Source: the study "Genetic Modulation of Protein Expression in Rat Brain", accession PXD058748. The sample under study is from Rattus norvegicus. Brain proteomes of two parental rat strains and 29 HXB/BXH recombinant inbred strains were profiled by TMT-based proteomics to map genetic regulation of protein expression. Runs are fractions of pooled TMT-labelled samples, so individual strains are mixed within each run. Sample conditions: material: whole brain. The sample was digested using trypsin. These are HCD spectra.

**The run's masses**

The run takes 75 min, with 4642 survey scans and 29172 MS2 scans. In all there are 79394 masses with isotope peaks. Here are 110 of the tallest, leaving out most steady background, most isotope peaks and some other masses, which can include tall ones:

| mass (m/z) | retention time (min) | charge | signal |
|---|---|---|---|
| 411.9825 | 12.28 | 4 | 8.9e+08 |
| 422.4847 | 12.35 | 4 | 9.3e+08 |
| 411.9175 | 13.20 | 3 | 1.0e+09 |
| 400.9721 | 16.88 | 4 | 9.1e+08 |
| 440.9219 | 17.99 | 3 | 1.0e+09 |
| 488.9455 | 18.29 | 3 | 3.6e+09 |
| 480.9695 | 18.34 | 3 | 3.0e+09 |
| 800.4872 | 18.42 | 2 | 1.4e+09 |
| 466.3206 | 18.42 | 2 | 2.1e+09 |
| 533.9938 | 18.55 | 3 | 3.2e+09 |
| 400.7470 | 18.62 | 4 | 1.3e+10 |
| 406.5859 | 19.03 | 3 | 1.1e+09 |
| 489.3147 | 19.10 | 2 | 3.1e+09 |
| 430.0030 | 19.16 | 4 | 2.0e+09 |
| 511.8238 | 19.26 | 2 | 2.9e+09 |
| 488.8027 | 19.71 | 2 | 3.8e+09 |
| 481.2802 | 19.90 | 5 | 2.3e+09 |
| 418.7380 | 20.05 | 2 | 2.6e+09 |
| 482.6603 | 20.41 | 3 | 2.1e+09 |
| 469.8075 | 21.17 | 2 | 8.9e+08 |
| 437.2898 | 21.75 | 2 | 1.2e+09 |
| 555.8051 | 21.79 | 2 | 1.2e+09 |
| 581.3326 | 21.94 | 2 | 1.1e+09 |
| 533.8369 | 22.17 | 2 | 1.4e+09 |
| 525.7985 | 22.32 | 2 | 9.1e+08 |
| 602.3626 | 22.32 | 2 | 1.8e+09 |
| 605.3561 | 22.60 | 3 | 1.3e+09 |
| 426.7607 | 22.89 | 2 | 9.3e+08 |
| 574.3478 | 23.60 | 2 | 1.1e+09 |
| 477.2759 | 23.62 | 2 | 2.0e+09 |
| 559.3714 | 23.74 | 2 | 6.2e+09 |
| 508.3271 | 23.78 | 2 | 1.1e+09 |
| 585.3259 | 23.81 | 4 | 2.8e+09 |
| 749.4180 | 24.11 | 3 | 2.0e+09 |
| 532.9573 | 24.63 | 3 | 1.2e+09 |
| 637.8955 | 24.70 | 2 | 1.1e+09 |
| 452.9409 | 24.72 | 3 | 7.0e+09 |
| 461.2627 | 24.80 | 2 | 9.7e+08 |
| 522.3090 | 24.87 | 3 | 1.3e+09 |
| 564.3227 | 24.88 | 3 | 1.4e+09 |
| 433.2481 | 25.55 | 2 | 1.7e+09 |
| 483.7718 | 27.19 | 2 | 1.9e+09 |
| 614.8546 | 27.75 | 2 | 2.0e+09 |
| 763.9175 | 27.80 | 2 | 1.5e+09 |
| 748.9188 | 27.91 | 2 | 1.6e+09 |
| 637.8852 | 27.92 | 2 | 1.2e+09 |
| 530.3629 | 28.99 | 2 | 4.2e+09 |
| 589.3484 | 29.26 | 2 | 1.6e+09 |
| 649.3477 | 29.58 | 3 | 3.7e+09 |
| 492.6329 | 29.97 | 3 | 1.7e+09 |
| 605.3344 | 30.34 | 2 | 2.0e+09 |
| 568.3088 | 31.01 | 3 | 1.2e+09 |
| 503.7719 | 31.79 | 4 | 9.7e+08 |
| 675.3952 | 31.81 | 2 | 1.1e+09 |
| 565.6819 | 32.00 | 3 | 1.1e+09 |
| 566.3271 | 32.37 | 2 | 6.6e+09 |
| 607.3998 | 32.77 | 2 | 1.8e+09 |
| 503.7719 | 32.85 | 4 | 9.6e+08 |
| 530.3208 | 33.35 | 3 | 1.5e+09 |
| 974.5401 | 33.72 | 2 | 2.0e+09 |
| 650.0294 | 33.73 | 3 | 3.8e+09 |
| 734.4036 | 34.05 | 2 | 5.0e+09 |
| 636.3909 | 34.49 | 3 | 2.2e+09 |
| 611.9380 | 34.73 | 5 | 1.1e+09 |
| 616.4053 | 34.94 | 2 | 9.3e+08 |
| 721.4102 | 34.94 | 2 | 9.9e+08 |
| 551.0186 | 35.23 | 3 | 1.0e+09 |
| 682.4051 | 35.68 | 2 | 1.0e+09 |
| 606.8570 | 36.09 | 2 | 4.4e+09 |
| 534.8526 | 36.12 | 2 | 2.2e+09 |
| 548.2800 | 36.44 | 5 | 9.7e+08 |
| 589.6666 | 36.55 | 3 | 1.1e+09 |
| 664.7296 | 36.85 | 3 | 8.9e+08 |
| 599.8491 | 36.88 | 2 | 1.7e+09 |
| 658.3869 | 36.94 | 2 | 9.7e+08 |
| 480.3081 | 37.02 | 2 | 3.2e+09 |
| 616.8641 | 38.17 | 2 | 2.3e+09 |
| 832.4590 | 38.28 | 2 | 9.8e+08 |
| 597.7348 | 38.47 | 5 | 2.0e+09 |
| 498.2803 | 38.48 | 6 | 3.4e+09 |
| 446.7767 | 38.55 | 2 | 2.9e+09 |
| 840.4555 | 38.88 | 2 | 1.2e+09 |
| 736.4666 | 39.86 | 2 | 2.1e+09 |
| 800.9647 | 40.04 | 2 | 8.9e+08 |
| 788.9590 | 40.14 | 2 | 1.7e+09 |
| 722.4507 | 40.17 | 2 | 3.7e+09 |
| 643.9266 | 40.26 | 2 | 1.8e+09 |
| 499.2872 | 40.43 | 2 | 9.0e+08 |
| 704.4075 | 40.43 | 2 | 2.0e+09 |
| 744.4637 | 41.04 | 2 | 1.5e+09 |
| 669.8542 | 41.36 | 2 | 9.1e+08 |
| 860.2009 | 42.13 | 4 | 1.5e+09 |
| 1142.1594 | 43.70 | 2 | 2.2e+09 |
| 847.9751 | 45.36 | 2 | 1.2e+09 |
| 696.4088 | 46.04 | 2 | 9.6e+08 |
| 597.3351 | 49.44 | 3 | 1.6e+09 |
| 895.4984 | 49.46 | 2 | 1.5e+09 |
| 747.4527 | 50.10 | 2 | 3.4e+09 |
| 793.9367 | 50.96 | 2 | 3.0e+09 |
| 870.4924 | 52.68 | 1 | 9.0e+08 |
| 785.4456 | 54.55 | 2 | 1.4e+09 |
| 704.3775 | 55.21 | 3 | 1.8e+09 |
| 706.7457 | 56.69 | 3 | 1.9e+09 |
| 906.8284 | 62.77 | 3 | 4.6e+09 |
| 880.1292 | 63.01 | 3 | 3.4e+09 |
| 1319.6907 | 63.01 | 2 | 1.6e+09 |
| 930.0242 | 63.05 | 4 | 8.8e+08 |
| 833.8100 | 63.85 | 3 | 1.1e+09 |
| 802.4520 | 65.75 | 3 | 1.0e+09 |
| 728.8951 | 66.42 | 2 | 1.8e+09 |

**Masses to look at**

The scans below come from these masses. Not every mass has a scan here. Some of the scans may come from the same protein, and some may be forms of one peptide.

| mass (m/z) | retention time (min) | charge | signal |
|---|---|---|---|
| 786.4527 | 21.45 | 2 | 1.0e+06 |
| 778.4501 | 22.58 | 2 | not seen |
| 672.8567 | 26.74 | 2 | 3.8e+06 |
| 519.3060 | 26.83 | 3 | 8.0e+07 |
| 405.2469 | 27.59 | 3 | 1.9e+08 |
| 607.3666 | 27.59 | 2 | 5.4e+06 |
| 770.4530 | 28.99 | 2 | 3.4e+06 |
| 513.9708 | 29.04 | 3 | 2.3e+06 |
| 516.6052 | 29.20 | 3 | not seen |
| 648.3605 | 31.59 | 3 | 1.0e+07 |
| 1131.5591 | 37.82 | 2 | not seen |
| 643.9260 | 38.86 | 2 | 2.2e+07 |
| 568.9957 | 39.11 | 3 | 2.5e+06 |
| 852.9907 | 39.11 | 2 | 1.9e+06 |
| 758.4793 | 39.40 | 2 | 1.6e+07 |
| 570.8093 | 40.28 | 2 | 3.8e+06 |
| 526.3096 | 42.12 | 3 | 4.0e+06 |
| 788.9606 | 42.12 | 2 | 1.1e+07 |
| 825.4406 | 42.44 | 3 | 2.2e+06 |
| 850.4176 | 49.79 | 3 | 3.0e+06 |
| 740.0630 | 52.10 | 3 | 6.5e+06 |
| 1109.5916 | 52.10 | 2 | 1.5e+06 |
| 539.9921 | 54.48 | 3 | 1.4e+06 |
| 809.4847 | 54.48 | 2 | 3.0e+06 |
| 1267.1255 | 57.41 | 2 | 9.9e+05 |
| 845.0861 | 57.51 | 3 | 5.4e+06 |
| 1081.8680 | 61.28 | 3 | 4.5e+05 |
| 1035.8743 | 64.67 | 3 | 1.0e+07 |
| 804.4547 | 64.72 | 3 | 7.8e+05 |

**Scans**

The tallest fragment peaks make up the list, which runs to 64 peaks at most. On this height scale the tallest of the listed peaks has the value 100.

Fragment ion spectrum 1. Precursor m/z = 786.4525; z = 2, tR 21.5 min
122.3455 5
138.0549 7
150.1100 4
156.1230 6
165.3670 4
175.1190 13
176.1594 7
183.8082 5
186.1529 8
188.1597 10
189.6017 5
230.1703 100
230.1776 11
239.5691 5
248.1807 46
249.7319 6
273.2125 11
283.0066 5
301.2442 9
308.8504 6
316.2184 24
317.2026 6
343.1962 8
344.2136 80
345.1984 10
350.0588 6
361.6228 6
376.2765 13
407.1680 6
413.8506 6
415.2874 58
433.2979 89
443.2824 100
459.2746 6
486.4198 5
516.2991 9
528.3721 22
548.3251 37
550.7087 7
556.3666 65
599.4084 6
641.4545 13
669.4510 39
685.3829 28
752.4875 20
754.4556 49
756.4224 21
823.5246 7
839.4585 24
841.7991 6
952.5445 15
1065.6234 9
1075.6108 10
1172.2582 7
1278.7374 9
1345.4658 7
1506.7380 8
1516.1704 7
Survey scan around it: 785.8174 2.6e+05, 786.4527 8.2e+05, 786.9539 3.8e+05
Possible peptides:
#1 [TMT6plex]-NVILM[Oxidation]AHDGK[TMT6plex], probability 99%
Protein: WD repeat-containing protein 7 (Wdr7, Q9ERH3)
Peak annotations: 376.2765 (y1); 433.2979 (y2); 548.3251 (y3); 685.3829 (y4); 756.4224 (y5); 344.2136 (b1); 443.2824 (b2); 556.3666 (b3); 669.4510 (b4); 839.4585 (y6-CH4SO); 952.5445 (y7-CH4SO); 1065.6234 (y8-CH4SO); 752.4875 (b5-CH4SO); 823.5246 (b6-CH4SO); 1075.6108 (b8-CH4SO); 316.2184 (a1); 415.2874 (a2); 528.3721 (a3); 641.4545 (a4); 754.4556 (p-CH4SO²⁺); 230.1703 (whole tag)

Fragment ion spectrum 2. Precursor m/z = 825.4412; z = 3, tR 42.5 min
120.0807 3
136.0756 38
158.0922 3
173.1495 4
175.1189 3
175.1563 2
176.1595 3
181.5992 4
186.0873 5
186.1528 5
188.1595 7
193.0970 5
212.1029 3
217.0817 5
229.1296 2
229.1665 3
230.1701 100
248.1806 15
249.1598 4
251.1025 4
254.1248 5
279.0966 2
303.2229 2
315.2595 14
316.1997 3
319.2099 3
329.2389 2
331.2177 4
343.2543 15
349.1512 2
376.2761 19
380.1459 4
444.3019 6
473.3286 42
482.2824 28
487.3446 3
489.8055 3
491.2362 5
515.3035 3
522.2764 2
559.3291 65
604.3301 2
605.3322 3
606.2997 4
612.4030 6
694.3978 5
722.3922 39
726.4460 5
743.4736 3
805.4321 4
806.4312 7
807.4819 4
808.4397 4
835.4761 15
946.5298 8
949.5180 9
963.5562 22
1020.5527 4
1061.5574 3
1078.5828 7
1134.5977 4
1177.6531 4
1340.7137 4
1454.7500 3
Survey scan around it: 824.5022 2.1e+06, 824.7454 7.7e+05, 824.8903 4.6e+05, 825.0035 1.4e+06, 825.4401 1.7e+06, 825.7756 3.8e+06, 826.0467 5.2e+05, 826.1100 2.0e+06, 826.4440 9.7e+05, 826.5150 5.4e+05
Possible peptides:
#1 [TMT6plex]-LTDYINANYVDGYNRPK[TMT6plex], probability 99%
Protein: Receptor-type tyrosine-protein phosphatase zeta (Ptprz1, Q62656)
Peak annotations: 376.2761 (y1); 473.3286 (y2); 743.4736 (y4); 963.5562 (y6); 482.2824 (y6²⁺); 1078.5828 (y7); 1177.6531 (y8); 1340.7137 (y9); 1454.7500 (y10); 343.2543 (b1); 444.3019 (b2); 559.3291 (b3); 722.3922 (b4); 835.4761 (b5); 949.5180 (b6); 1020.5527 (b7); 1134.5977 (b8); 612.4030 (y3-NH3); 726.4460 (y4-NH3); 946.5298 (y6-NH3); 1061.5574 (y7-NH3); 315.2595 (a1); 694.3978 (a4); 807.4819 (a5); 158.0922 (NA-CO internal); 186.0873 (NA internal); 217.0817 (TD internal); 251.1025 (DY-CO internal); 279.0966 (DY internal); 349.1512 (ANY internal); 380.1459 (TDY internal); 491.2362 (GYNR internal); 136.0756 (Imm-Y); 230.1701 (whole tag)

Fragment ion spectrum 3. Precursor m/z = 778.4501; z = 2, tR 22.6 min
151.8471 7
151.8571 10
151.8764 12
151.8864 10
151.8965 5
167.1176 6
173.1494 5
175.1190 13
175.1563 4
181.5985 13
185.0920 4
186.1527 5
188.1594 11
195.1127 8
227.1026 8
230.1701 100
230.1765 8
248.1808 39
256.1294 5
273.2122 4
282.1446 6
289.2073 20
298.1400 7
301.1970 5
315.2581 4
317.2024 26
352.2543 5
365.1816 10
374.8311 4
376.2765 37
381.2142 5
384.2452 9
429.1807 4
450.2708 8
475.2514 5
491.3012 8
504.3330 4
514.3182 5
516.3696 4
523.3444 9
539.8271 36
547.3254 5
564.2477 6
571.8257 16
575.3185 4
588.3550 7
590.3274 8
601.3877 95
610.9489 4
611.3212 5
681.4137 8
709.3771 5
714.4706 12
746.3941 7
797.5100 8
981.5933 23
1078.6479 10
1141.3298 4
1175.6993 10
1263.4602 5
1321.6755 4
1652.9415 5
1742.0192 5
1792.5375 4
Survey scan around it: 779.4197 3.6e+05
Possible peptides:
#1 [TMT6plex]-SPPPSM[Oxidation]LPQK[TMT6plex], probability 99%
Protein: Receptor-type tyrosine-protein phosphatase zeta (Ptprz1, Q62656)
Peak annotations: 376.2765 (y1); 504.3330 (y2); 601.3877 (y3); 714.4706 (y4); 571.8257 (y8²⁺); 317.2024 (b1); 797.5100 (y5-CH4SO); 981.5933 (y7-CH4SO); 1078.6479 (y8-CH4SO); 539.8271 (y8-CH4SO²⁺); 1175.6993 (y9-CH4SO); 289.2073 (a1); 282.1446 (PPS internal); 429.1807 (PPSM[Oxidation] internal); 230.1701 (whole tag)

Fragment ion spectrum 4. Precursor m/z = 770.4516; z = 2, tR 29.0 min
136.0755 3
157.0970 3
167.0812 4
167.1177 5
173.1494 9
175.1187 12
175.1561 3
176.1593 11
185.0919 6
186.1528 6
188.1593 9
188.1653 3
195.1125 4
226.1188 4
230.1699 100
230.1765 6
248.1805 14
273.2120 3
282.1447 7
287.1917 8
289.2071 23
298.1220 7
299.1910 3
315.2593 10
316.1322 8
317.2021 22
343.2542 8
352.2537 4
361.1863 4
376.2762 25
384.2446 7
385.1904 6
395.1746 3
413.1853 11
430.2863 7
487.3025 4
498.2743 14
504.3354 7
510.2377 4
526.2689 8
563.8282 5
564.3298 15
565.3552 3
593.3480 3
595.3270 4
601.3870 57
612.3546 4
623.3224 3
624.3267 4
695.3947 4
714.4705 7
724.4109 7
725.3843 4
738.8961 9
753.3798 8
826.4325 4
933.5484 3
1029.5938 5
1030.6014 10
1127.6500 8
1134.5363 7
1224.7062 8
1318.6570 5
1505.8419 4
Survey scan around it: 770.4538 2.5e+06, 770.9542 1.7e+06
Compared with scan 3, this peptide measures about 16.00 Da lighter. Shared peaks include that scan's b1, y1, y2, y3 and y4. Shifted by that mass, divided by the ion's charge: that scan's y8²⁺ to 563.8282.
Possible peptides:
#1 [TMT6plex]-SPPPSMLPQK[TMT6plex], probability 99%
Protein: Receptor-type tyrosine-protein phosphatase zeta (Ptprz1, Q62656)
Peak annotations: 376.2762 (y1); 504.3354 (y2); 601.3870 (y3); 714.4705 (y4); 1029.5938 (y7); 563.8282 (y8²⁺); 612.3546 (y9²⁺); 317.2021 (b1); 695.3947 (b5); 826.4325 (b6); 487.3025 (y2-NH3); 289.2071 (a1); 282.1447 (PPS internal); 298.1220 (PSM-H2O internal); 316.1322 (PSM internal); 413.1853 (PPSM internal); 510.2377 (PPPSM internal); 526.2689 (PPSML internal); 623.3224 (PPPSML internal); 230.1699 (whole tag)

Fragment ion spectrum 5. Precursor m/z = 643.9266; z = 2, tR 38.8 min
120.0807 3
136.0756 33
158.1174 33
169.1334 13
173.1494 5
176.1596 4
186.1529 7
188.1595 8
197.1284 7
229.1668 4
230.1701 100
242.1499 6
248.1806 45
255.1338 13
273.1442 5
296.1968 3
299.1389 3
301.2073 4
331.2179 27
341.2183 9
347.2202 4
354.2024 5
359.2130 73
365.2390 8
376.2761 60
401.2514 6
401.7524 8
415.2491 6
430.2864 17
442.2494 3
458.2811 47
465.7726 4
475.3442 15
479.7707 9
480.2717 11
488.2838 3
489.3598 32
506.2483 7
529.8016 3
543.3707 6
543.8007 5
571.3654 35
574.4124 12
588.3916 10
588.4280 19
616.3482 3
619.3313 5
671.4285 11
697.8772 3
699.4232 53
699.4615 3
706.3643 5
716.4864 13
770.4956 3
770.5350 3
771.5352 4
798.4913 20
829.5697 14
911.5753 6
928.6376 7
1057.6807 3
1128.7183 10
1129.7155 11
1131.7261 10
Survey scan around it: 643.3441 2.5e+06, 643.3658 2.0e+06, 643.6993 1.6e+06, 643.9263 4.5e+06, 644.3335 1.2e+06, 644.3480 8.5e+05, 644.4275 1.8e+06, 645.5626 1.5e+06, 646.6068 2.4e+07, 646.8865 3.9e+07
Possible peptides:
#1 [TMT6plex]-EVLQVLK[TMT6plex], probability 99%
Protein: m-AAA protease-interacting protein 1, mitochondrial (Maip1, Q6AY04)
Peak annotations: 376.2761 (y1); 489.3598 (y2); 588.4280 (y3); 716.4864 (y4); 829.5697 (y5); 928.6376 (y6); 359.2130 (b1); 458.2811 (b2); 571.3654 (b3); 699.4232 (b4); 798.4913 (b5); 911.5753 (b6); 699.4615 (y4-NH3); 331.2179 (a1); 430.2864 (a2); 543.3707 (a3); 671.4285 (a4); 770.4956 (a5); 242.1499 (LQ internal); 341.2183 (VLQ internal); 230.1701 (whole tag)

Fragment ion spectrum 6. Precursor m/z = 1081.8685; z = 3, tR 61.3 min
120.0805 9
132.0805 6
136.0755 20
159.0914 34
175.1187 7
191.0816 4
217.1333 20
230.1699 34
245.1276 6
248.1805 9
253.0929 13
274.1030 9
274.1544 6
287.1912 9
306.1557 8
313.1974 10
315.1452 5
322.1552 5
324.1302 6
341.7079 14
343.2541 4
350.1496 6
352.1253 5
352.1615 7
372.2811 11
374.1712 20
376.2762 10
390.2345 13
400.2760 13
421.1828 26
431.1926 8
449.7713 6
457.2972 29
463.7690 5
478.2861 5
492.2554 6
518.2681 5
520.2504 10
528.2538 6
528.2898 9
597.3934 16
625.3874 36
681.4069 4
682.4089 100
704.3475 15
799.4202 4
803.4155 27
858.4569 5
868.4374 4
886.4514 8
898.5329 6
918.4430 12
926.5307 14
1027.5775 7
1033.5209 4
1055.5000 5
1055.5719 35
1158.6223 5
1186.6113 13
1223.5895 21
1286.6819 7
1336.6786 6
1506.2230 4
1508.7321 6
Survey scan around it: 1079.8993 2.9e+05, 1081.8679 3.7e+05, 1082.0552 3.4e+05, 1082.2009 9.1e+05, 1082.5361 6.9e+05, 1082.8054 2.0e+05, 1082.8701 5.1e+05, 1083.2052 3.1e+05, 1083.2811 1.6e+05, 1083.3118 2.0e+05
Possible peptides:
#1 [TMT6plex]-GLGPAGPFEMVYWTGDIPAHDVWQQSR, probability 99%
Protein: Sphingomyelin phosphodiesterase (Smpd1, Q5XIA6)
Peak annotations: 175.1187 (y1); 518.2681 (y4); 704.3475 (y5); 803.4155 (y6); 918.4430 (y7); 1055.5000 (y8); 528.2538 (y8²⁺); 1223.5895 (y10); 1336.6786 (y11); 1508.7321 (y13); 287.1912 (b1); 400.2760 (b2); 457.2972 (b3); 625.3874 (b5); 682.4089 (b6); 926.5307 (b8); 1055.5719 (b9); 1186.6113 (b10); 245.1276 (y2-NH3); 372.2811 (a2); 597.3934 (a5); 898.5329 (a8); 1027.5775 (a9); 1158.6223 (a10); 253.0929 (HD internal); 274.1030 (TGD internal); 306.1557 (PAH internal); 315.1452 (WQ internal); 322.1552 (YW-CO internal); 324.1302 (AHD internal); 350.1496 (YW internal); 352.1615 (HDV internal); 374.1712 (PFE internal); 421.1828 (PAHD internal); 431.1926 (GPFE internal); 520.2504 (PAHDV internal); 120.0805 (Imm-F); 136.0755 (Imm-Y); 159.0914 (Imm-W); 230.1699 (whole tag)

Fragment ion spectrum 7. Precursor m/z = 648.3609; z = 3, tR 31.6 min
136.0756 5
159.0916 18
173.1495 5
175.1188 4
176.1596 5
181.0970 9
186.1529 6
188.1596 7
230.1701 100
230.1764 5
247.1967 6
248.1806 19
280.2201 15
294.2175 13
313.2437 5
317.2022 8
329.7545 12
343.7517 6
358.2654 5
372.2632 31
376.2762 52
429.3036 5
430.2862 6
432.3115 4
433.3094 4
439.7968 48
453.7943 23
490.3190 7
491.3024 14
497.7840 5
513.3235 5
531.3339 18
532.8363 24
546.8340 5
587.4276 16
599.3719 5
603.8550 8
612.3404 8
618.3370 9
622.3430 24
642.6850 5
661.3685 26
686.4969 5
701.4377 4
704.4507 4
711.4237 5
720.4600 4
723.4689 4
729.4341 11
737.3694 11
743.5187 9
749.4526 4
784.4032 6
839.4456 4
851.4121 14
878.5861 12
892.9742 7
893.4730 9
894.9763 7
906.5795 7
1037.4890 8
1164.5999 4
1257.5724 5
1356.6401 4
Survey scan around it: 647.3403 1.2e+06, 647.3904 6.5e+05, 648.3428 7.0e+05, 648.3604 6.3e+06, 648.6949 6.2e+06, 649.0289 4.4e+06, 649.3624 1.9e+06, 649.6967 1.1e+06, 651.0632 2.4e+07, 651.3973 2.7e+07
Possible peptides:
#1 [TMT6plex]-K[TMT6plex]VGYWNDMDK[TMT6plex], probability 99%
Protein: Glutamate receptor 4 (Gria4, P19493)
Peak annotations: 376.2762 (y1); 491.3024 (y2); 622.3430 (y3); 737.3694 (y4); 851.4121 (y5); 1037.4890 (y6); 1257.5724 (y8); 1356.6401 (y9); 587.4276 (b1); 294.2175 (b1²⁺); 686.4969 (b2); 343.7517 (b2²⁺); 743.5187 (b3); 372.2632 (b3²⁺); 906.5795 (b4); 453.7943 (b4²⁺); 546.8340 (b5²⁺); 603.8550 (b6²⁺); 661.3685 (b7²⁺); 784.4032 (b9²⁺); 358.2654 (y1-H2O); 878.5861 (a4); 642.6850 (p-NH3³⁺); 136.0756 (Imm-Y); 159.0916 (Imm-W); 230.1701 (whole tag)

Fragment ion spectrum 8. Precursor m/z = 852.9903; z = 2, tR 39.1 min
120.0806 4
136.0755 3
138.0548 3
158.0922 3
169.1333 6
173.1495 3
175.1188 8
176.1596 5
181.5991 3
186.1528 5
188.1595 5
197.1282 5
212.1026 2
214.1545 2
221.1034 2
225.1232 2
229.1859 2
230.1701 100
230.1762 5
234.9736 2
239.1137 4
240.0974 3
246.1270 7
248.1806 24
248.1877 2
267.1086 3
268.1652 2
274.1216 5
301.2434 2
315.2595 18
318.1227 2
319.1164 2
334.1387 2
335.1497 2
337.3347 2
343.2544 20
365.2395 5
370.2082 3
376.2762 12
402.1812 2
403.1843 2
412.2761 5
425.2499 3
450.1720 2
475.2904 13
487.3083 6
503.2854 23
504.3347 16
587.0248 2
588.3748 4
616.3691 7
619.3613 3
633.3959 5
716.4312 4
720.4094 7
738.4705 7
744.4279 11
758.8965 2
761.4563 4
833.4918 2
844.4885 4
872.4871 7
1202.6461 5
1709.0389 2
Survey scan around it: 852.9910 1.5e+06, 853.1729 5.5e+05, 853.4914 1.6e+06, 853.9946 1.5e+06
Possible peptides:
#1 [TMT6plex]-LC[Carbamidomethyl]LQQITDQK[TMT6plex], probability 99%
Protein: Leucine-rich repeat-containing protein 49 (Lrrc49, F7FG58)
Peak annotations: 376.2762 (y1); 504.3347 (y2); 619.3613 (y3); 720.4094 (y4); 833.4918 (y5); 343.2544 (b1); 503.2854 (b2); 616.3691 (b3); 744.4279 (b4); 872.4871 (b5); 487.3083 (y2-NH3); 315.2595 (a1); 475.2904 (a2); 588.3748 (a3); 716.4312 (a4); 844.4885 (a5); 370.2082 (LQQ internal); 402.1812 (C[Carbamidomethyl]LQ internal); 230.1701 (whole tag)

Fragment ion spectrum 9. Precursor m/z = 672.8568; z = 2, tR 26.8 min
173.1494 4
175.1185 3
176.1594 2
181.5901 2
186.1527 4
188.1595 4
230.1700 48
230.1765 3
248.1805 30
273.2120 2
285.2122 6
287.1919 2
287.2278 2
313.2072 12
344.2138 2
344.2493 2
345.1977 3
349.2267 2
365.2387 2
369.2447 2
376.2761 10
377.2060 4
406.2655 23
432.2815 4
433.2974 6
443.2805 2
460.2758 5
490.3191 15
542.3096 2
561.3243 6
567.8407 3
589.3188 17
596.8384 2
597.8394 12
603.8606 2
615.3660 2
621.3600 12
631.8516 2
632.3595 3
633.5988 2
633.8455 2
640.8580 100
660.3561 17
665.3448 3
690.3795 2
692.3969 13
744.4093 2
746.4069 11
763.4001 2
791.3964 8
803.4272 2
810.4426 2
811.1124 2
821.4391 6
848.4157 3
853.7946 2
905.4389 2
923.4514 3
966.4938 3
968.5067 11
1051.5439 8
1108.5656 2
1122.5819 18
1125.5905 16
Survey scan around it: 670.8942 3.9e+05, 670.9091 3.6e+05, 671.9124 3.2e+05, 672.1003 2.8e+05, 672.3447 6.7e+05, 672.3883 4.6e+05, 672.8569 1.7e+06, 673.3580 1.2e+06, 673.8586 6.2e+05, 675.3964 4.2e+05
Possible peptides:
#1 [TMT6plex]-M[Oxidation]FEAMGGK[TMT6plex], probability 99%
Protein: Protein unc-13 homolog A (Unc13a, Q62768) (or a close relative)
Peak annotations: 376.2761 (y1); 433.2974 (y2); 490.3191 (y3); 621.3600 (y4); 692.3969 (y5); 821.4391 (y6); 968.5067 (y7); 377.2060 (b1); 803.4272 (y6-H2O); 460.2758 (b2-CH4SO); 589.3188 (b3-CH4SO); 660.3561 (b4-CH4SO); 791.3964 (b5-CH4SO); 848.4157 (b6-CH4SO); 905.4389 (b7-CH4SO); 640.8580 (p-CH4SO²⁺); 230.1700 (whole tag)

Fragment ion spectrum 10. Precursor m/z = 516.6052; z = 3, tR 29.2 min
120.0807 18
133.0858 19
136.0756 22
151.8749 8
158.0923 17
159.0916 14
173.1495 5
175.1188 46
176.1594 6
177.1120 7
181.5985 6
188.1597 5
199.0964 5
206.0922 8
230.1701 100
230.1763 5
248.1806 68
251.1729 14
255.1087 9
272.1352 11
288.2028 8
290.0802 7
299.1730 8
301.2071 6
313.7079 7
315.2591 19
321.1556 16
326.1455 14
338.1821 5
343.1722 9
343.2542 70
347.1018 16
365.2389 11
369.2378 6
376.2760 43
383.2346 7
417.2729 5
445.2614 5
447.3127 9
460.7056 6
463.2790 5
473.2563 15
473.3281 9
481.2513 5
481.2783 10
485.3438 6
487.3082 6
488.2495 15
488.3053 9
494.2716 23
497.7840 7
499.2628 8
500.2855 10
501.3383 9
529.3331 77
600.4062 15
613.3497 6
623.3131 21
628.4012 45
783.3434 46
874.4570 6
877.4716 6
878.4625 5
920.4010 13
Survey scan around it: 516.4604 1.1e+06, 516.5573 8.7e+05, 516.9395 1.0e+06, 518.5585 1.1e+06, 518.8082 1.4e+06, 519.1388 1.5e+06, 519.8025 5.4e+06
Possible peptides:
#1 [TMT6plex]-LWVHC[Carbamidomethyl]EGVYR, probability 99%
Protein: C-X9-C motif containing 4 (Cmc4, A0A0G2K2W2)
Peak annotations: 175.1188 (y1); 338.1821 (y2); 494.2716 (y4); 623.3131 (y5); 783.3434 (y6); 920.4010 (y7); 460.7056 (y7²⁺); 343.2542 (b1); 529.3331 (b2); 628.4012 (b3); 383.2346 (b4²⁺); 158.0923 (y1-NH3); 321.1556 (y2-NH3); 315.2591 (a1); 501.3383 (a2); 600.4062 (a3); 290.0802 (C[Carbamidomethyl]E internal); 347.1018 (C[Carbamidomethyl]EG internal); 136.0756 (Imm-Y); 159.0916 (Imm-W); 230.1701 (whole tag)

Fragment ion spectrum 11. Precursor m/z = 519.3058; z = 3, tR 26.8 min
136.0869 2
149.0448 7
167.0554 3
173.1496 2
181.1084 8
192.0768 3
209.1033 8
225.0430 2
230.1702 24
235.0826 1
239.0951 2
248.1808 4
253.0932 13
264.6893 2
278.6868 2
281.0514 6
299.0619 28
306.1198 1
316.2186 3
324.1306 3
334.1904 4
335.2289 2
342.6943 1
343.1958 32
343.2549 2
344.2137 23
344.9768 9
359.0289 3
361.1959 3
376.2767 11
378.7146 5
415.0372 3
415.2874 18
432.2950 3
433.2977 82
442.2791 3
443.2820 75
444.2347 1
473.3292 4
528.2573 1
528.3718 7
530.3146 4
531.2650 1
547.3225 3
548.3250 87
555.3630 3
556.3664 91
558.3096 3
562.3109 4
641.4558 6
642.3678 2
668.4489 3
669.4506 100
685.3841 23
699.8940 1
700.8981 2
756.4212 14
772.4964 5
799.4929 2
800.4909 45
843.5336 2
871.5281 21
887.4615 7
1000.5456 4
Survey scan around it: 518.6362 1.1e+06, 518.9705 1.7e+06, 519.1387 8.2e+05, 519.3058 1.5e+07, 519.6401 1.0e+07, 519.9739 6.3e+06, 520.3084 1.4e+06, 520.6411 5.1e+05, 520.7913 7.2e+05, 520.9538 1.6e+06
Against scan 1, the neutral mass is about 15.99 Da lighter. Recurring here: that scan's b2, b3, b4, y1, y2, y3, y4 and y5.
Possible peptides:
#1 [TMT6plex]-NVILMAHDGK[TMT6plex], probability 99%
Protein: WD repeat-containing protein 7 (Wdr7, Q9ERH3)
Peak annotations: 376.2767 (y1); 433.2977 (y2); 548.3250 (y3); 685.3841 (y4); 343.1958 (y4²⁺); 756.4212 (y5); 378.7146 (y5²⁺); 887.4615 (y6); 444.2347 (y6²⁺); 1000.5456 (y7); 344.2137 (b1); 443.2820 (b2); 556.3664 (b3); 669.4506 (b4); 800.4909 (b5); 871.5281 (b6); 562.3109 (b8²⁺); 530.3146 (y3-H2O); 334.1904 (y4-H2O²⁺); 316.2186 (a1); 415.2874 (a2); 528.3718 (a3); 641.4558 (a4); 772.4964 (a5); 843.5336 (a6); 181.1084 (AH-CO internal); 209.1033 (AH internal); 253.0932 (HD internal); 324.1306 (AHD internal); 230.1702 (whole tag)

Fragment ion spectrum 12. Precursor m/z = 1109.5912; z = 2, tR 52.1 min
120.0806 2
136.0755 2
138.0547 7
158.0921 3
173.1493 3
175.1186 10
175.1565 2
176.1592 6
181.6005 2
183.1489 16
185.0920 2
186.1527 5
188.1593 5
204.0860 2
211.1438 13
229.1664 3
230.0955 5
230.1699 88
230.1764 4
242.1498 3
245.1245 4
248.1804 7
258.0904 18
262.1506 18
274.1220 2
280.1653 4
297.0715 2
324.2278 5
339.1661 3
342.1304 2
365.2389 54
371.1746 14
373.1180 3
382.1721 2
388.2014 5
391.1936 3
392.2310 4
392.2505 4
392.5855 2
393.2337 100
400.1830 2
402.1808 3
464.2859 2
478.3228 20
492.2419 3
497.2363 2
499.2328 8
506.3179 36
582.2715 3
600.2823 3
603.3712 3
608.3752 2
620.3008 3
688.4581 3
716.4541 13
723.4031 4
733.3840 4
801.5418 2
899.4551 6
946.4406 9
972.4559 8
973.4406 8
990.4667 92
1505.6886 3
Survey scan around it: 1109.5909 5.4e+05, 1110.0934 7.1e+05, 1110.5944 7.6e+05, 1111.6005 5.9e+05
Possible peptides:
#1 [TMT6plex]-YIPLIQGVDPC[Carbamidomethyl]LQTESR, probability 99%
Protein: Disco-interacting protein 2 homolog A (Dip2a, F1LZ43)
Peak annotations: 175.1186 (y1); 262.1506 (y2); 391.1936 (y3); 492.2419 (y4); 620.3008 (y5); 733.3840 (y6); 990.4667 (y8); 393.2337 (b1); 506.3179 (b2); 603.3712 (b3); 716.4541 (b4); 158.0921 (y1-NH3); 245.1245 (y2-NH3); 972.4559 (y8-H2O); 973.4406 (y8-NH3); 365.2389 (a1); 478.3228 (a2); 688.4581 (a4); 183.1489 (IP-CO internal); 211.1438 (IP internal); 230.0955 (PC[Carbamidomethyl]-CO internal); 242.1498 (IQ internal); 258.0904 (PC[Carbamidomethyl] internal); 274.1220 (C[Carbamidomethyl]L internal); 324.2278 (IPL internal); 371.1746 (PC[Carbamidomethyl]L internal); 373.1180 (DPC[Carbamidomethyl] internal); 400.1830 (QGVD internal); 402.1808 (C[Carbamidomethyl]LQ internal); 499.2328 (PC[Carbamidomethyl]LQ internal); 600.2823 (PC[Carbamidomethyl]LQT internal); 608.3752 (PLIQGV internal); 136.0755 (Imm-Y); 230.1699 (whole tag)

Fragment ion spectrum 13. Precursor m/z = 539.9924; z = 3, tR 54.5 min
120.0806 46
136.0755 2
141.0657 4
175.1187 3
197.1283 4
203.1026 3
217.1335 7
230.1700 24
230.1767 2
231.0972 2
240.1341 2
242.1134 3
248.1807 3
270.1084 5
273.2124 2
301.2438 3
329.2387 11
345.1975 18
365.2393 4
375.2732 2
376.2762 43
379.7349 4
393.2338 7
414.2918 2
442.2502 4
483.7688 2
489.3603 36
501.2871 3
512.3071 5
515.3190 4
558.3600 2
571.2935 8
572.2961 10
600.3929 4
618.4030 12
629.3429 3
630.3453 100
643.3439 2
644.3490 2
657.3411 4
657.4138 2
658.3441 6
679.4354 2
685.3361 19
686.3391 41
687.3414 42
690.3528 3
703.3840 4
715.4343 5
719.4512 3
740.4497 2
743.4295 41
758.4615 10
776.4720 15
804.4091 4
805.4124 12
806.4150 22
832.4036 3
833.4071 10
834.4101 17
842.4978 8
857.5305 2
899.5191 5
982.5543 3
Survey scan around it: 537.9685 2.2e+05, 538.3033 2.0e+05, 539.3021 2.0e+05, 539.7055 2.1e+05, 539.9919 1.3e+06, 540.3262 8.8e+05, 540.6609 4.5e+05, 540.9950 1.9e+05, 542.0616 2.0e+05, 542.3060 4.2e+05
Possible peptides:
#1 [TMT6plex]-VWDIVGTELK[TMT6plex], probability 99%
Protein: TNF receptor associated factor 7 (Traf7, A0A8I6AMJ5)
Peak annotations: 376.2762 (y1); 489.3603 (y2); 618.4030 (y3); 719.4512 (y4); 776.4720 (y5); 329.2387 (b1); 515.3190 (b2); 630.3453 (b3); 743.4295 (b4); 842.4978 (b5); 899.5191 (b6); 600.3929 (y3-H2O); 758.4615 (y5-H2O); 379.7349 (y5-H2O²⁺); 857.5305 (y6-H2O); 982.5543 (b7-H2O); 301.2438 (a1); 715.4343 (a4); 203.1026 (TE-CO internal); 231.0972 (TE internal); 230.1700 (whole tag)

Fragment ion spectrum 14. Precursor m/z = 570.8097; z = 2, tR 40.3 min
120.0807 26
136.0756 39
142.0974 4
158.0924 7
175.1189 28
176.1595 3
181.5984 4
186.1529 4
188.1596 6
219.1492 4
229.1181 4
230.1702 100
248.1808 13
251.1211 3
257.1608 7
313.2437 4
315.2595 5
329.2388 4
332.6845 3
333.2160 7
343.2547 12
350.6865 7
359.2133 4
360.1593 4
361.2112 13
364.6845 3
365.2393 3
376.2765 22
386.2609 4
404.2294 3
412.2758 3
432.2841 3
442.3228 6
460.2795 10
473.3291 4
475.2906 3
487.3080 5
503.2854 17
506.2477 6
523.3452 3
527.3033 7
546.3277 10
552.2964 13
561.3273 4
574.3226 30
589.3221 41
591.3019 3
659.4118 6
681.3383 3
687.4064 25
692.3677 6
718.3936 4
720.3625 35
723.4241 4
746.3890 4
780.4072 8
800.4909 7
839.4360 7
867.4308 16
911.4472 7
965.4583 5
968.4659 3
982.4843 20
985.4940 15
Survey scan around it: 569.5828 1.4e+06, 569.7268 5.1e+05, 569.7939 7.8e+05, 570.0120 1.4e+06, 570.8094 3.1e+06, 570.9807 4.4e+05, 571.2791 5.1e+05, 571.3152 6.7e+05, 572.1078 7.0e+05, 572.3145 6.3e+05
Possible peptides:
#1 [TMT6plex]-MVEMFVR, probability 99%
Protein: BRISC and BRCA1-A complex member 1 (Babam1, Q5XIJ6)
Peak annotations: 175.1189 (y1); 552.2964 (y4); 681.3383 (y5); 780.4072 (y6); 361.2112 (b1); 460.2795 (b2); 589.3221 (b3); 720.3625 (b4); 867.4308 (b5); 158.0924 (y1-NH3); 257.1608 (y2-NH3); 404.2294 (y3-NH3); 333.2160 (a1); 432.2841 (a2); 561.3273 (a3); 692.3677 (a4); 839.4360 (a5); 360.1593 (VEM internal); 120.0807 (Imm-F); 230.1702 (whole tag)

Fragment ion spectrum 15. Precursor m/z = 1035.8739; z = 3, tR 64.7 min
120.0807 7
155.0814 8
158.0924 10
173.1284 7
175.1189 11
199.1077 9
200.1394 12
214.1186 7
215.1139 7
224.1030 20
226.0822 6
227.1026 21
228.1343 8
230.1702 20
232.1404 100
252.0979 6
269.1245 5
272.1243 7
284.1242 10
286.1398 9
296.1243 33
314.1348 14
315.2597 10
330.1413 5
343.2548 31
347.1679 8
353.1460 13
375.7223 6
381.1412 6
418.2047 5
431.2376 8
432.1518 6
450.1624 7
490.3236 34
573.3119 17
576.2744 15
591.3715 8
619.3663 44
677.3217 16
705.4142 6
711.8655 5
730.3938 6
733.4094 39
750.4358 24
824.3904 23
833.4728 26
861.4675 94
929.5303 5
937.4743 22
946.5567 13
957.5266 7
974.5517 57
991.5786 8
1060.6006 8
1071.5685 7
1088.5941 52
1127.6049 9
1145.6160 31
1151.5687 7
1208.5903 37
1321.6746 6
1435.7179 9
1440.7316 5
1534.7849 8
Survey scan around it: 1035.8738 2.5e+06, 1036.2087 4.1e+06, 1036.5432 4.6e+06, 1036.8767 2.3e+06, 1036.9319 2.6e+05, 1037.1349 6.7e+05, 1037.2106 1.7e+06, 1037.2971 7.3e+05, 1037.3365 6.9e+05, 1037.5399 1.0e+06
Possible peptides:
#1 [TMT6plex]-LFENQLNGPESIVNIGDVLFTGTADGR, probability 99%
Protein: Adipocyte plasma membrane-associated protein (Apmap, Q7TP48)
Peak annotations: 175.1189 (y1); 232.1404 (y2); 347.1679 (y3); 418.2047 (y4); 576.2744 (y6); 677.3217 (y7); 824.3904 (y8); 937.4743 (y9); 1151.5687 (y11); 1208.5903 (y12); 1321.6746 (y13); 1435.7179 (y14); 1534.7849 (y15); 343.2548 (b1); 490.3236 (b2); 619.3663 (b3); 733.4094 (b4); 861.4675 (b5); 974.5517 (b6); 1088.5941 (b7); 1145.6160 (b8); 158.0924 (y1-NH3); 215.1139 (y2-NH3); 330.1413 (y3-NH3); 957.5266 (b6-NH3); 1071.5685 (b7-NH3); 1127.6049 (b8-H2O); 1440.7316 (b11-H2O); 315.2597 (a1); 591.3715 (a3); 705.4142 (a4); 833.4728 (a5); 946.5567 (a6); 1060.6006 (a7); 155.0814 (GP internal); 199.1077 (PE-CO internal); 200.1394 (LN-CO internal); 214.1186 (VN internal); 227.1026 (PE internal); 228.1343 (LN internal); 269.1245 (NGP internal); 272.1243 (GDV internal); 284.1242 (GPE internal); 286.1398 (IGD internal); 296.1243 (PES-H2O internal); 314.1348 (PES internal); 120.0807 (Imm-F); 230.1702 (whole tag)

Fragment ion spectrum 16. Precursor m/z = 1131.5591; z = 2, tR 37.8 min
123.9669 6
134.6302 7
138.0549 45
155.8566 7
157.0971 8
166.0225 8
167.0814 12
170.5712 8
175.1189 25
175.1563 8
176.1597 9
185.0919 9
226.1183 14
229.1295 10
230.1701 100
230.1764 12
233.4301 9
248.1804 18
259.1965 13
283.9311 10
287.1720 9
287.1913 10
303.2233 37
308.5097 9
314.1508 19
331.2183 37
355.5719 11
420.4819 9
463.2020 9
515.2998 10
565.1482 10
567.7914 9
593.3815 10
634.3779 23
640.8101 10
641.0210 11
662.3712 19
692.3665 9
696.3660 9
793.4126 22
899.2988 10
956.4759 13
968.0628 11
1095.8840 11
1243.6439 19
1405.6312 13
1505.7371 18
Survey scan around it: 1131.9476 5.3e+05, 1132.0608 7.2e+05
Possible peptides:
#1 [TMT6plex]-TPSFMYPQGTSSSQM[Oxidation]VLR, probability 85%
Protein: Neurofascin (Nfasc, P97685)
Peak annotations: 175.1189 (y1); 331.2183 (b1); 515.2998 (b3); 662.3712 (b4); 793.4126 (b5); 956.4759 (b6); 303.2233 (a1); 634.3779 (a4); 463.2020 (PSFM internal); 230.1701 (whole tag)

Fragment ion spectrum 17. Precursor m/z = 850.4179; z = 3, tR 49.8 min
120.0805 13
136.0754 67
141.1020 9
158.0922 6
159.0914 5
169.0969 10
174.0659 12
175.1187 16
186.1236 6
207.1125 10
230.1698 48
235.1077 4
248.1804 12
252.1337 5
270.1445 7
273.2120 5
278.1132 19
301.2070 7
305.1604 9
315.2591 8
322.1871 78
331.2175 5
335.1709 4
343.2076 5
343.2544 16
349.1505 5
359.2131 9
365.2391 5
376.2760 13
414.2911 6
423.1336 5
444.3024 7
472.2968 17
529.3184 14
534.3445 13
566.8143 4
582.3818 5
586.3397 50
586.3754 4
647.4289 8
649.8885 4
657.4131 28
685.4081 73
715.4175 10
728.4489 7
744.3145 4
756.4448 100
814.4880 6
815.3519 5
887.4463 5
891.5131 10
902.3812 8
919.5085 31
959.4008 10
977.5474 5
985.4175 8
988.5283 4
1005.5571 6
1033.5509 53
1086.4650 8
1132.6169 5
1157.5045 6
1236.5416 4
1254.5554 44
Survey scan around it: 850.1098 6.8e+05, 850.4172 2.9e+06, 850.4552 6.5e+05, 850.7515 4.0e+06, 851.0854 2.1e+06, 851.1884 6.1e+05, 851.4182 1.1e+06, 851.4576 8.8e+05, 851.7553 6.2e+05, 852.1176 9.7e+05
Possible peptides:
#1 [TMT6plex]-LEGGVAYNVVPATM[Oxidation]SAC[Carbamidomethyl]FDFR, probability 99%
Protein: Aminoacylase-1A (Acy1a, Q6AYS7) (or a close relative)
Peak annotations: 175.1187 (y1); 322.1871 (y2); 744.3145 (y5); 815.3519 (y6); 902.3812 (y7); 343.2544 (b1); 472.2968 (b2); 529.3184 (b3); 586.3397 (b4); 685.4081 (b5); 756.4448 (b6); 919.5085 (b7); 1033.5509 (b8); 1132.6169 (b9); 158.0922 (y1-NH3); 305.1604 (y2-NH3); 985.4175 (y8-CH4SO); 1086.4650 (y9-CH4SO); 1157.5045 (y10-CH4SO); 1254.5554 (y11-CH4SO); 315.2591 (a1); 444.3024 (a2); 657.4131 (a5); 728.4489 (a6); 891.5131 (a7); 1005.5571 (a8); 141.1020 (PA-CO internal); 169.0969 (PA internal); 207.1125 (AY-CO internal); 235.1077 (AY internal); 252.1337 (PAT-H2O internal); 270.1445 (PAT internal); 278.1132 (YN internal); 349.1505 (AYN internal); 423.1336 (C[Carbamidomethyl]FD internal); 120.0805 (Imm-F); 136.0754 (Imm-Y); 230.1698 (whole tag)

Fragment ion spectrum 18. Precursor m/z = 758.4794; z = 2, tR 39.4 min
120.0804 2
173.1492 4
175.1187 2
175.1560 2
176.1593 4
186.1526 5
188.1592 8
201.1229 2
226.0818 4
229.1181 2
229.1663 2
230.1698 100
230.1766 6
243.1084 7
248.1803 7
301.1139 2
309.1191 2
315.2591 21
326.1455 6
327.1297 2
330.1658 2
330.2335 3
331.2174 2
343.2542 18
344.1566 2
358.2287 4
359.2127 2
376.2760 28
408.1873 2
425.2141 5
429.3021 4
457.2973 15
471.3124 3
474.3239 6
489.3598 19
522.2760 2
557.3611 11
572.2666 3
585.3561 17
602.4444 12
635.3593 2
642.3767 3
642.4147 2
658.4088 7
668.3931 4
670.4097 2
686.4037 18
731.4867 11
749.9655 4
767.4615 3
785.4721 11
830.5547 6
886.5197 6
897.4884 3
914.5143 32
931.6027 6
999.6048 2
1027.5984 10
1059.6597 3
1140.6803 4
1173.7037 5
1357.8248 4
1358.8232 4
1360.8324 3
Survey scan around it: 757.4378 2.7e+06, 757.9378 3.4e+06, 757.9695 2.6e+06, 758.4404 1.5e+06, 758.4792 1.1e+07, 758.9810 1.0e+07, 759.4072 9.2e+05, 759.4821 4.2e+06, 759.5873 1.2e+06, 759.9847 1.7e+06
Possible peptides:
#1 [TMT6plex]-INQTVEILK[TMT6plex], probability 99%
Protein: Septin-5 (Septin5, Q9JJM9)
Peak annotations: 376.2760 (y1); 489.3598 (y2); 602.4444 (y3); 731.4867 (y4); 830.5547 (y5); 931.6027 (y6); 1059.6597 (y7); 1173.7037 (y8); 343.2542 (b1); 457.2973 (b2); 585.3561 (b3); 686.4037 (b4); 785.4721 (b5); 914.5143 (b6); 1027.5984 (b7); 1140.6803 (b8); 668.3931 (b4-H2O); 767.4615 (b5-H2O); 897.4884 (b6-NH3); 315.2591 (a1); 429.3021 (a2); 557.3611 (a3); 658.4088 (a4); 886.5197 (a6); 999.6048 (a7); 749.9655 (p-NH3²⁺); 201.1229 (TV internal); 229.1181 (VE internal); 243.1084 (NQ internal); 326.1455 (NQT-H2O internal); 330.1658 (TVE internal); 344.1566 (NQT internal); 230.1698 (whole tag)

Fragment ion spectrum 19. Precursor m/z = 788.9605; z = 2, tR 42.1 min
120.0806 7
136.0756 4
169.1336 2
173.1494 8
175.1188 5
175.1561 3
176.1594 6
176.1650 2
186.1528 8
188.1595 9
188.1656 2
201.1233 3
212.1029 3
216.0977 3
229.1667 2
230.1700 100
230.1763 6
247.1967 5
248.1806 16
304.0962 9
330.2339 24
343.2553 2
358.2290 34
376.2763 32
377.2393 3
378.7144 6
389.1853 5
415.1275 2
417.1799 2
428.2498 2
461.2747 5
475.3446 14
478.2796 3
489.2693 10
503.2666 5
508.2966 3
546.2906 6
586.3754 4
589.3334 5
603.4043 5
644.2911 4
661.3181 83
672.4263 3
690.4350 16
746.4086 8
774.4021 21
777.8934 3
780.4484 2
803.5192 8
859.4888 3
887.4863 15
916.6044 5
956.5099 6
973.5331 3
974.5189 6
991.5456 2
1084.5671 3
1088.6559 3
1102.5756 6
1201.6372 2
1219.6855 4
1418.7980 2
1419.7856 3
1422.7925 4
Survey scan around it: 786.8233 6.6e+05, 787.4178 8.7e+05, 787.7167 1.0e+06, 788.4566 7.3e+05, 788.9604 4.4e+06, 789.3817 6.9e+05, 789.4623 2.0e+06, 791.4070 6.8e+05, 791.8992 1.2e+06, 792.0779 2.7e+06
Possible peptides:
#1 [TMT6plex]-QMGDILSQVK[TMT6plex], probability 99%
Protein: Protein unc-13 homolog A (Unc13a, Q62768)
Peak annotations: 376.2763 (y1); 475.3446 (y2); 603.4043 (y3); 690.4350 (y4); 803.5192 (y5); 916.6044 (y6); 1088.6559 (y8); 1219.6855 (y9); 358.2290 (b1); 489.2693 (b2); 546.2906 (b3); 661.3181 (b4); 774.4021 (b5); 887.4863 (b6); 974.5189 (b7); 1102.5756 (b8); 1201.6372 (b9); 586.3754 (y3-NH3); 672.4263 (y4-H2O); 644.2911 (b4-NH3); 956.5099 (b7-H2O); 1084.5671 (b8-H2O); 330.2339 (a1); 461.2747 (a2); 746.4086 (a5); 859.4888 (a6); 780.4484 (p-NH3²⁺); 201.1233 (LS internal); 216.0977 (SQ internal); 304.0962 (MGD internal); 417.1799 (MGDI internal); 428.2498 (LSQV internal); 230.1700 (whole tag)

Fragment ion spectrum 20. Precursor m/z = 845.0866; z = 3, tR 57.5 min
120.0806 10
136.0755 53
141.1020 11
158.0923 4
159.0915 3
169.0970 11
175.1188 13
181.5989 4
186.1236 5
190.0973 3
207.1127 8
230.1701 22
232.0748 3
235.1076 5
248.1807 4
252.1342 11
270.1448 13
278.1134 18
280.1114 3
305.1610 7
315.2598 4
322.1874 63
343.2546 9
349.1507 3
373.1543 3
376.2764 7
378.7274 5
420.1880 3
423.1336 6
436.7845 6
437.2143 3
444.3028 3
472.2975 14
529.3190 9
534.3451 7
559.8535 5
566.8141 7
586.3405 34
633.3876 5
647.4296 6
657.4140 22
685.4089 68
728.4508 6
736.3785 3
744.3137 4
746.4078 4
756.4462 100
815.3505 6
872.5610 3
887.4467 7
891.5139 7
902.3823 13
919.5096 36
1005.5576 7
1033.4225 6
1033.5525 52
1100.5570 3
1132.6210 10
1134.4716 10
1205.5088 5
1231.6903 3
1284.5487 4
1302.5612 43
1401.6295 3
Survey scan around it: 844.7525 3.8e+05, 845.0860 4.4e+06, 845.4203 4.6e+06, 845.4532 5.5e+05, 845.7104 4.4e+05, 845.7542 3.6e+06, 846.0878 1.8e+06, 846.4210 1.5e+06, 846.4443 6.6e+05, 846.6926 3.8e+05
Against scan 17, the neutral mass is about 15.99 Da lighter. Recurring here: scan 17's b7, b8, b9, y1, y2, y5, y6 and y7.
Possible peptides:
#1 [TMT6plex]-LEGGVAYNVVPATMSAC[Carbamidomethyl]FDFR, probability 99%
Protein: Aminoacylase-1A (Acy1a, Q6AYS7) (or a close relative)
Peak annotations: 175.1188 (y1); 322.1874 (y2); 437.2143 (y3); 744.3137 (y5); 815.3505 (y6); 902.3823 (y7); 1033.4225 (y8); 1134.4716 (y9); 1205.5088 (y10); 1302.5612 (y11); 1401.6295 (y12); 343.2546 (b1); 472.2975 (b2); 529.3190 (b3); 586.3405 (b4); 685.4089 (b5); 756.4462 (b6); 919.5096 (b7); 1033.5525 (b8); 1132.6210 (b9); 1231.6903 (b10); 158.0923 (y1-NH3); 305.1610 (y2-NH3); 420.1880 (y3-NH3); 1284.5487 (y11-H2O); 315.2598 (a1); 444.3028 (a2); 657.4140 (a5); 728.4508 (a6); 891.5139 (a7); 1005.5576 (a8); 141.1020 (PA-CO internal); 169.0970 (PA internal); 207.1127 (AY-CO internal); 232.0748 (AC[Carbamidomethyl] internal); 235.1076 (AY internal); 252.1342 (PAT-H2O internal); 270.1448 (PAT internal); 278.1134 (YN internal); 349.1507 (AYN internal); 423.1336 (C[Carbamidomethyl]FD internal); 120.0806 (Imm-F); 136.0755 (Imm-Y); 230.1701 (whole tag)

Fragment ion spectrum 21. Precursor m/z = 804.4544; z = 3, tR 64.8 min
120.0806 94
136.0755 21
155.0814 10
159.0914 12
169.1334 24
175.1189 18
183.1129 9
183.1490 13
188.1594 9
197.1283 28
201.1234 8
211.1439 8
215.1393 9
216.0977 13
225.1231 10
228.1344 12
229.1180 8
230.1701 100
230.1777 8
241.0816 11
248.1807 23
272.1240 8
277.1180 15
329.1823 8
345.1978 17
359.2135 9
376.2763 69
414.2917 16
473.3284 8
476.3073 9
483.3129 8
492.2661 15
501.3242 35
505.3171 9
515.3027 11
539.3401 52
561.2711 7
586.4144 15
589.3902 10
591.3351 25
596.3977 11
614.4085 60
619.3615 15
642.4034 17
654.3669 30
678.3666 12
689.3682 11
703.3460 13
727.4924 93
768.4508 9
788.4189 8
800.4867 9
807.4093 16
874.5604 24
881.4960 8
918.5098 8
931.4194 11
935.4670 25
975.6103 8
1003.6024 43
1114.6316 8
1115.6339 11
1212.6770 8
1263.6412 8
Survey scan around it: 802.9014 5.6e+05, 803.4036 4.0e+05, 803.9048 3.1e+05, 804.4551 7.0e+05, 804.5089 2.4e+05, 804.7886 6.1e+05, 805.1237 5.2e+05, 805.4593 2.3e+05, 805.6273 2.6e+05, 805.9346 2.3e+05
Possible peptides:
#1 [TMT6plex]-ALSILFEIGVEENLDYK[TMT6plex], probability 99%
Protein: Receptor-type tyrosine-protein phosphatase zeta (Ptprz1, Q62656)
Peak annotations: 376.2763 (y1); 539.3401 (y2); 654.3669 (y3); 881.4960 (y5); 414.2917 (b2); 501.3242 (b3); 614.4085 (b4); 727.4924 (b5); 874.5604 (b6); 1003.6024 (b7); 483.3129 (b3-H2O); 596.3977 (b4-H2O); 473.3284 (a3); 586.4144 (a4); 975.6103 (a7); 183.1129 (LS-H2O internal); 201.1234 (LS internal); 228.1344 (NL internal); 229.1180 (VE internal); 277.1180 (FE internal); 120.0806 (Imm-F); 136.0755 (Imm-Y); 230.1701 (whole tag)

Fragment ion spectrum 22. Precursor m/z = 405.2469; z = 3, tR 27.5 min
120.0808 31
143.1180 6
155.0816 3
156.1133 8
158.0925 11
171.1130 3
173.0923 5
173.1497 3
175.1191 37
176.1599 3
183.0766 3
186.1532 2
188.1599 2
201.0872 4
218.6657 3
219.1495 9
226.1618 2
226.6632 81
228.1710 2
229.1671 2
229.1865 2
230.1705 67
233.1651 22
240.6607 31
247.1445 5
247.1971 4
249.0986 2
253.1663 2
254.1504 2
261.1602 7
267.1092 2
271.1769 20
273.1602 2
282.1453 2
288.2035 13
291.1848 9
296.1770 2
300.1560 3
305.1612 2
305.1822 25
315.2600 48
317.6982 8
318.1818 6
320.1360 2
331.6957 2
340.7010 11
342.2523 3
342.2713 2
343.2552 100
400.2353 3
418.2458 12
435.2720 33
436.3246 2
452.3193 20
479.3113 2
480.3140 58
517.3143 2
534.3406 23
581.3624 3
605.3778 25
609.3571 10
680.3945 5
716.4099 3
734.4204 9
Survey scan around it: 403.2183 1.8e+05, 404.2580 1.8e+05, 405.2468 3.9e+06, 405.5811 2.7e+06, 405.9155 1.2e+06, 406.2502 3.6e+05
Possible peptides:
#1 [TMT6plex]-LHEAVFLR, probability 99%
Protein: Aminoacylase-1A (Acy1a, Q6AYS7) (or a close relative)
Peak annotations: 175.1191 (y1); 288.2035 (y2); 435.2720 (y3); 534.3406 (y4); 605.3778 (y5); 734.4204 (y6); 343.2552 (b1); 480.3140 (b2); 240.6607 (b2²⁺); 609.3571 (b3); 305.1822 (b3²⁺); 680.3945 (b4); 340.7010 (b4²⁺); 158.0925 (y1-NH3); 271.1769 (y2-NH3); 418.2458 (y3-NH3); 517.3143 (y4-NH3); 716.4099 (y6-H2O); 296.1770 (b3-H2O²⁺); 331.6957 (b4-H2O²⁺); 315.2600 (a1); 452.3193 (a2); 581.3624 (a3); 143.1180 (AV-CO internal); 171.1130 (AV internal); 173.0923 (EA-CO internal); 183.0766 (EA-H2O internal); 201.0872 (EA internal); 219.1495 (VF-CO internal); 233.1651 (FL-CO internal); 247.1445 (VF internal); 249.0986 (HE-H2O internal); 261.1602 (FL internal); 267.1092 (HE internal); 282.1453 (EAV-H2O internal); 300.1560 (EAV internal); 318.1818 (AVF internal); 120.0808 (Imm-F); 230.1705 (whole tag)

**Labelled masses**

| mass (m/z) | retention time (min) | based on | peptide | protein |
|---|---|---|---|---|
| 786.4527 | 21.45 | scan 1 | [TMT6plex]-NVILM[Oxidation]AHDGK[TMT6plex] | Wdr7 |
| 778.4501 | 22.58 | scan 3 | [TMT6plex]-SPPPSM[Oxidation]LPQK[TMT6plex] | Ptprz1 |
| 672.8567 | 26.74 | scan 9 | [TMT6plex]-M[Oxidation]FEAMGGK[TMT6plex] | Unc13a (or a close relative) |
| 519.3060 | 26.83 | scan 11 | [TMT6plex]-NVILMAHDGK[TMT6plex] | Wdr7 |
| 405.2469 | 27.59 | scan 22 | [TMT6plex]-LHEAVFLR | Acy1a (or a close relative) |
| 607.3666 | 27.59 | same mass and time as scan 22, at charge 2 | [TMT6plex]-LHEAVFLR | Acy1a (or a close relative) |
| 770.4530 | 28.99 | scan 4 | [TMT6plex]-SPPPSMLPQK[TMT6plex] | Ptprz1 |
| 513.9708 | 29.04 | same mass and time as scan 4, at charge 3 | [TMT6plex]-SPPPSMLPQK[TMT6plex] | Ptprz1 |
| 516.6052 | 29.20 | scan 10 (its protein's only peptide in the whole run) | [TMT6plex]-LWVHC[Carbamidomethyl]EGVYR | Cmc4 (rests on one peptide) |
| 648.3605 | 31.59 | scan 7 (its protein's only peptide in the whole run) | [TMT6plex]-K[TMT6plex]VGYWNDMDK[TMT6plex] | Gria4 (rests on one peptide) |
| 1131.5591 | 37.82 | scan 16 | [TMT6plex]-TPSFMYPQGTSSSQM[Oxidation]VLR | Nfasc |
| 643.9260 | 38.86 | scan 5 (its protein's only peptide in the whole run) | [TMT6plex]-EVLQVLK[TMT6plex] | Maip1 (rests on one peptide) |
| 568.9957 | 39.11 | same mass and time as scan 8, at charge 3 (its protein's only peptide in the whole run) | [TMT6plex]-LC[Carbamidomethyl]LQQITDQK[TMT6plex] | Lrrc49 (rests on one peptide) |
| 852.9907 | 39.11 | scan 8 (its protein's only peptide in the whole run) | [TMT6plex]-LC[Carbamidomethyl]LQQITDQK[TMT6plex] | Lrrc49 (rests on one peptide) |
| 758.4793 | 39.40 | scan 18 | [TMT6plex]-INQTVEILK[TMT6plex] | Septin5 |
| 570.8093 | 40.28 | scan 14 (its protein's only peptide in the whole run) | [TMT6plex]-MVEMFVR | Babam1 (rests on one peptide) |
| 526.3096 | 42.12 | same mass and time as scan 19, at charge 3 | [TMT6plex]-QMGDILSQVK[TMT6plex] | Unc13a |
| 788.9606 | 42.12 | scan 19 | [TMT6plex]-QMGDILSQVK[TMT6plex] | Unc13a |
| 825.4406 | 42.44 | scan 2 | [TMT6plex]-LTDYINANYVDGYNRPK[TMT6plex] | Ptprz1 |
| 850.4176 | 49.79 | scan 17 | [TMT6plex]-LEGGVAYNVVPATM[Oxidation]SAC[Carbamidomethyl]FDFR | Acy1a (or a close relative) |
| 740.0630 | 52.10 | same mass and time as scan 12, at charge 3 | [TMT6plex]-YIPLIQGVDPC[Carbamidomethyl]LQTESR | Dip2a |
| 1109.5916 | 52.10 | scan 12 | [TMT6plex]-YIPLIQGVDPC[Carbamidomethyl]LQTESR | Dip2a |
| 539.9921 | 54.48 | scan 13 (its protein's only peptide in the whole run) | [TMT6plex]-VWDIVGTELK[TMT6plex] | Traf7 (rests on one peptide) |
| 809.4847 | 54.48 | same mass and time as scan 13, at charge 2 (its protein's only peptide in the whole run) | [TMT6plex]-VWDIVGTELK[TMT6plex] | Traf7 (rests on one peptide) |
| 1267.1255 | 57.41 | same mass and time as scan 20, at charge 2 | [TMT6plex]-LEGGVAYNVVPATMSAC[Carbamidomethyl]FDFR | Acy1a (or a close relative) |
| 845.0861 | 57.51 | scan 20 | [TMT6plex]-LEGGVAYNVVPATMSAC[Carbamidomethyl]FDFR | Acy1a (or a close relative) |
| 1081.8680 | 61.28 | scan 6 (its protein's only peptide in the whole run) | [TMT6plex]-GLGPAGPFEMVYWTGDIPAHDVWQQSR | Smpd1 (rests on one peptide) |
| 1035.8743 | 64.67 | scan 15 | [TMT6plex]-LFENQLNGPESIVNIGDVLFTGTADGR | Apmap |
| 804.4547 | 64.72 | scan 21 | [TMT6plex]-ALSILFEIGVEENLDYK[TMT6plex] | Ptprz1 |

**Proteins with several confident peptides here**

- Scans 2, 3, 4 and 21: 3 peptides of Receptor-type tyrosine-protein phosphatase zeta (Ptprz1, Q62656). These scans cover residues 178-194, 1506-1515 and 1780-1796 of its 2316 residues.
- Scans 9 and 19: 2 peptides of Protein unc-13 homolog A (Unc13a, Q62768). These scans cover residues 1282-1289 and 1331-1340 of its 1735 residues. 1 of the peptides could also come from a close relative.
- Scans 17, 20 and 22: 2 peptides of Aminoacylase-1A (Acy1a, Q6AYS7). These scans cover residues 256-276 and 379-386 of its 408 residues. Each could also come from a close relative.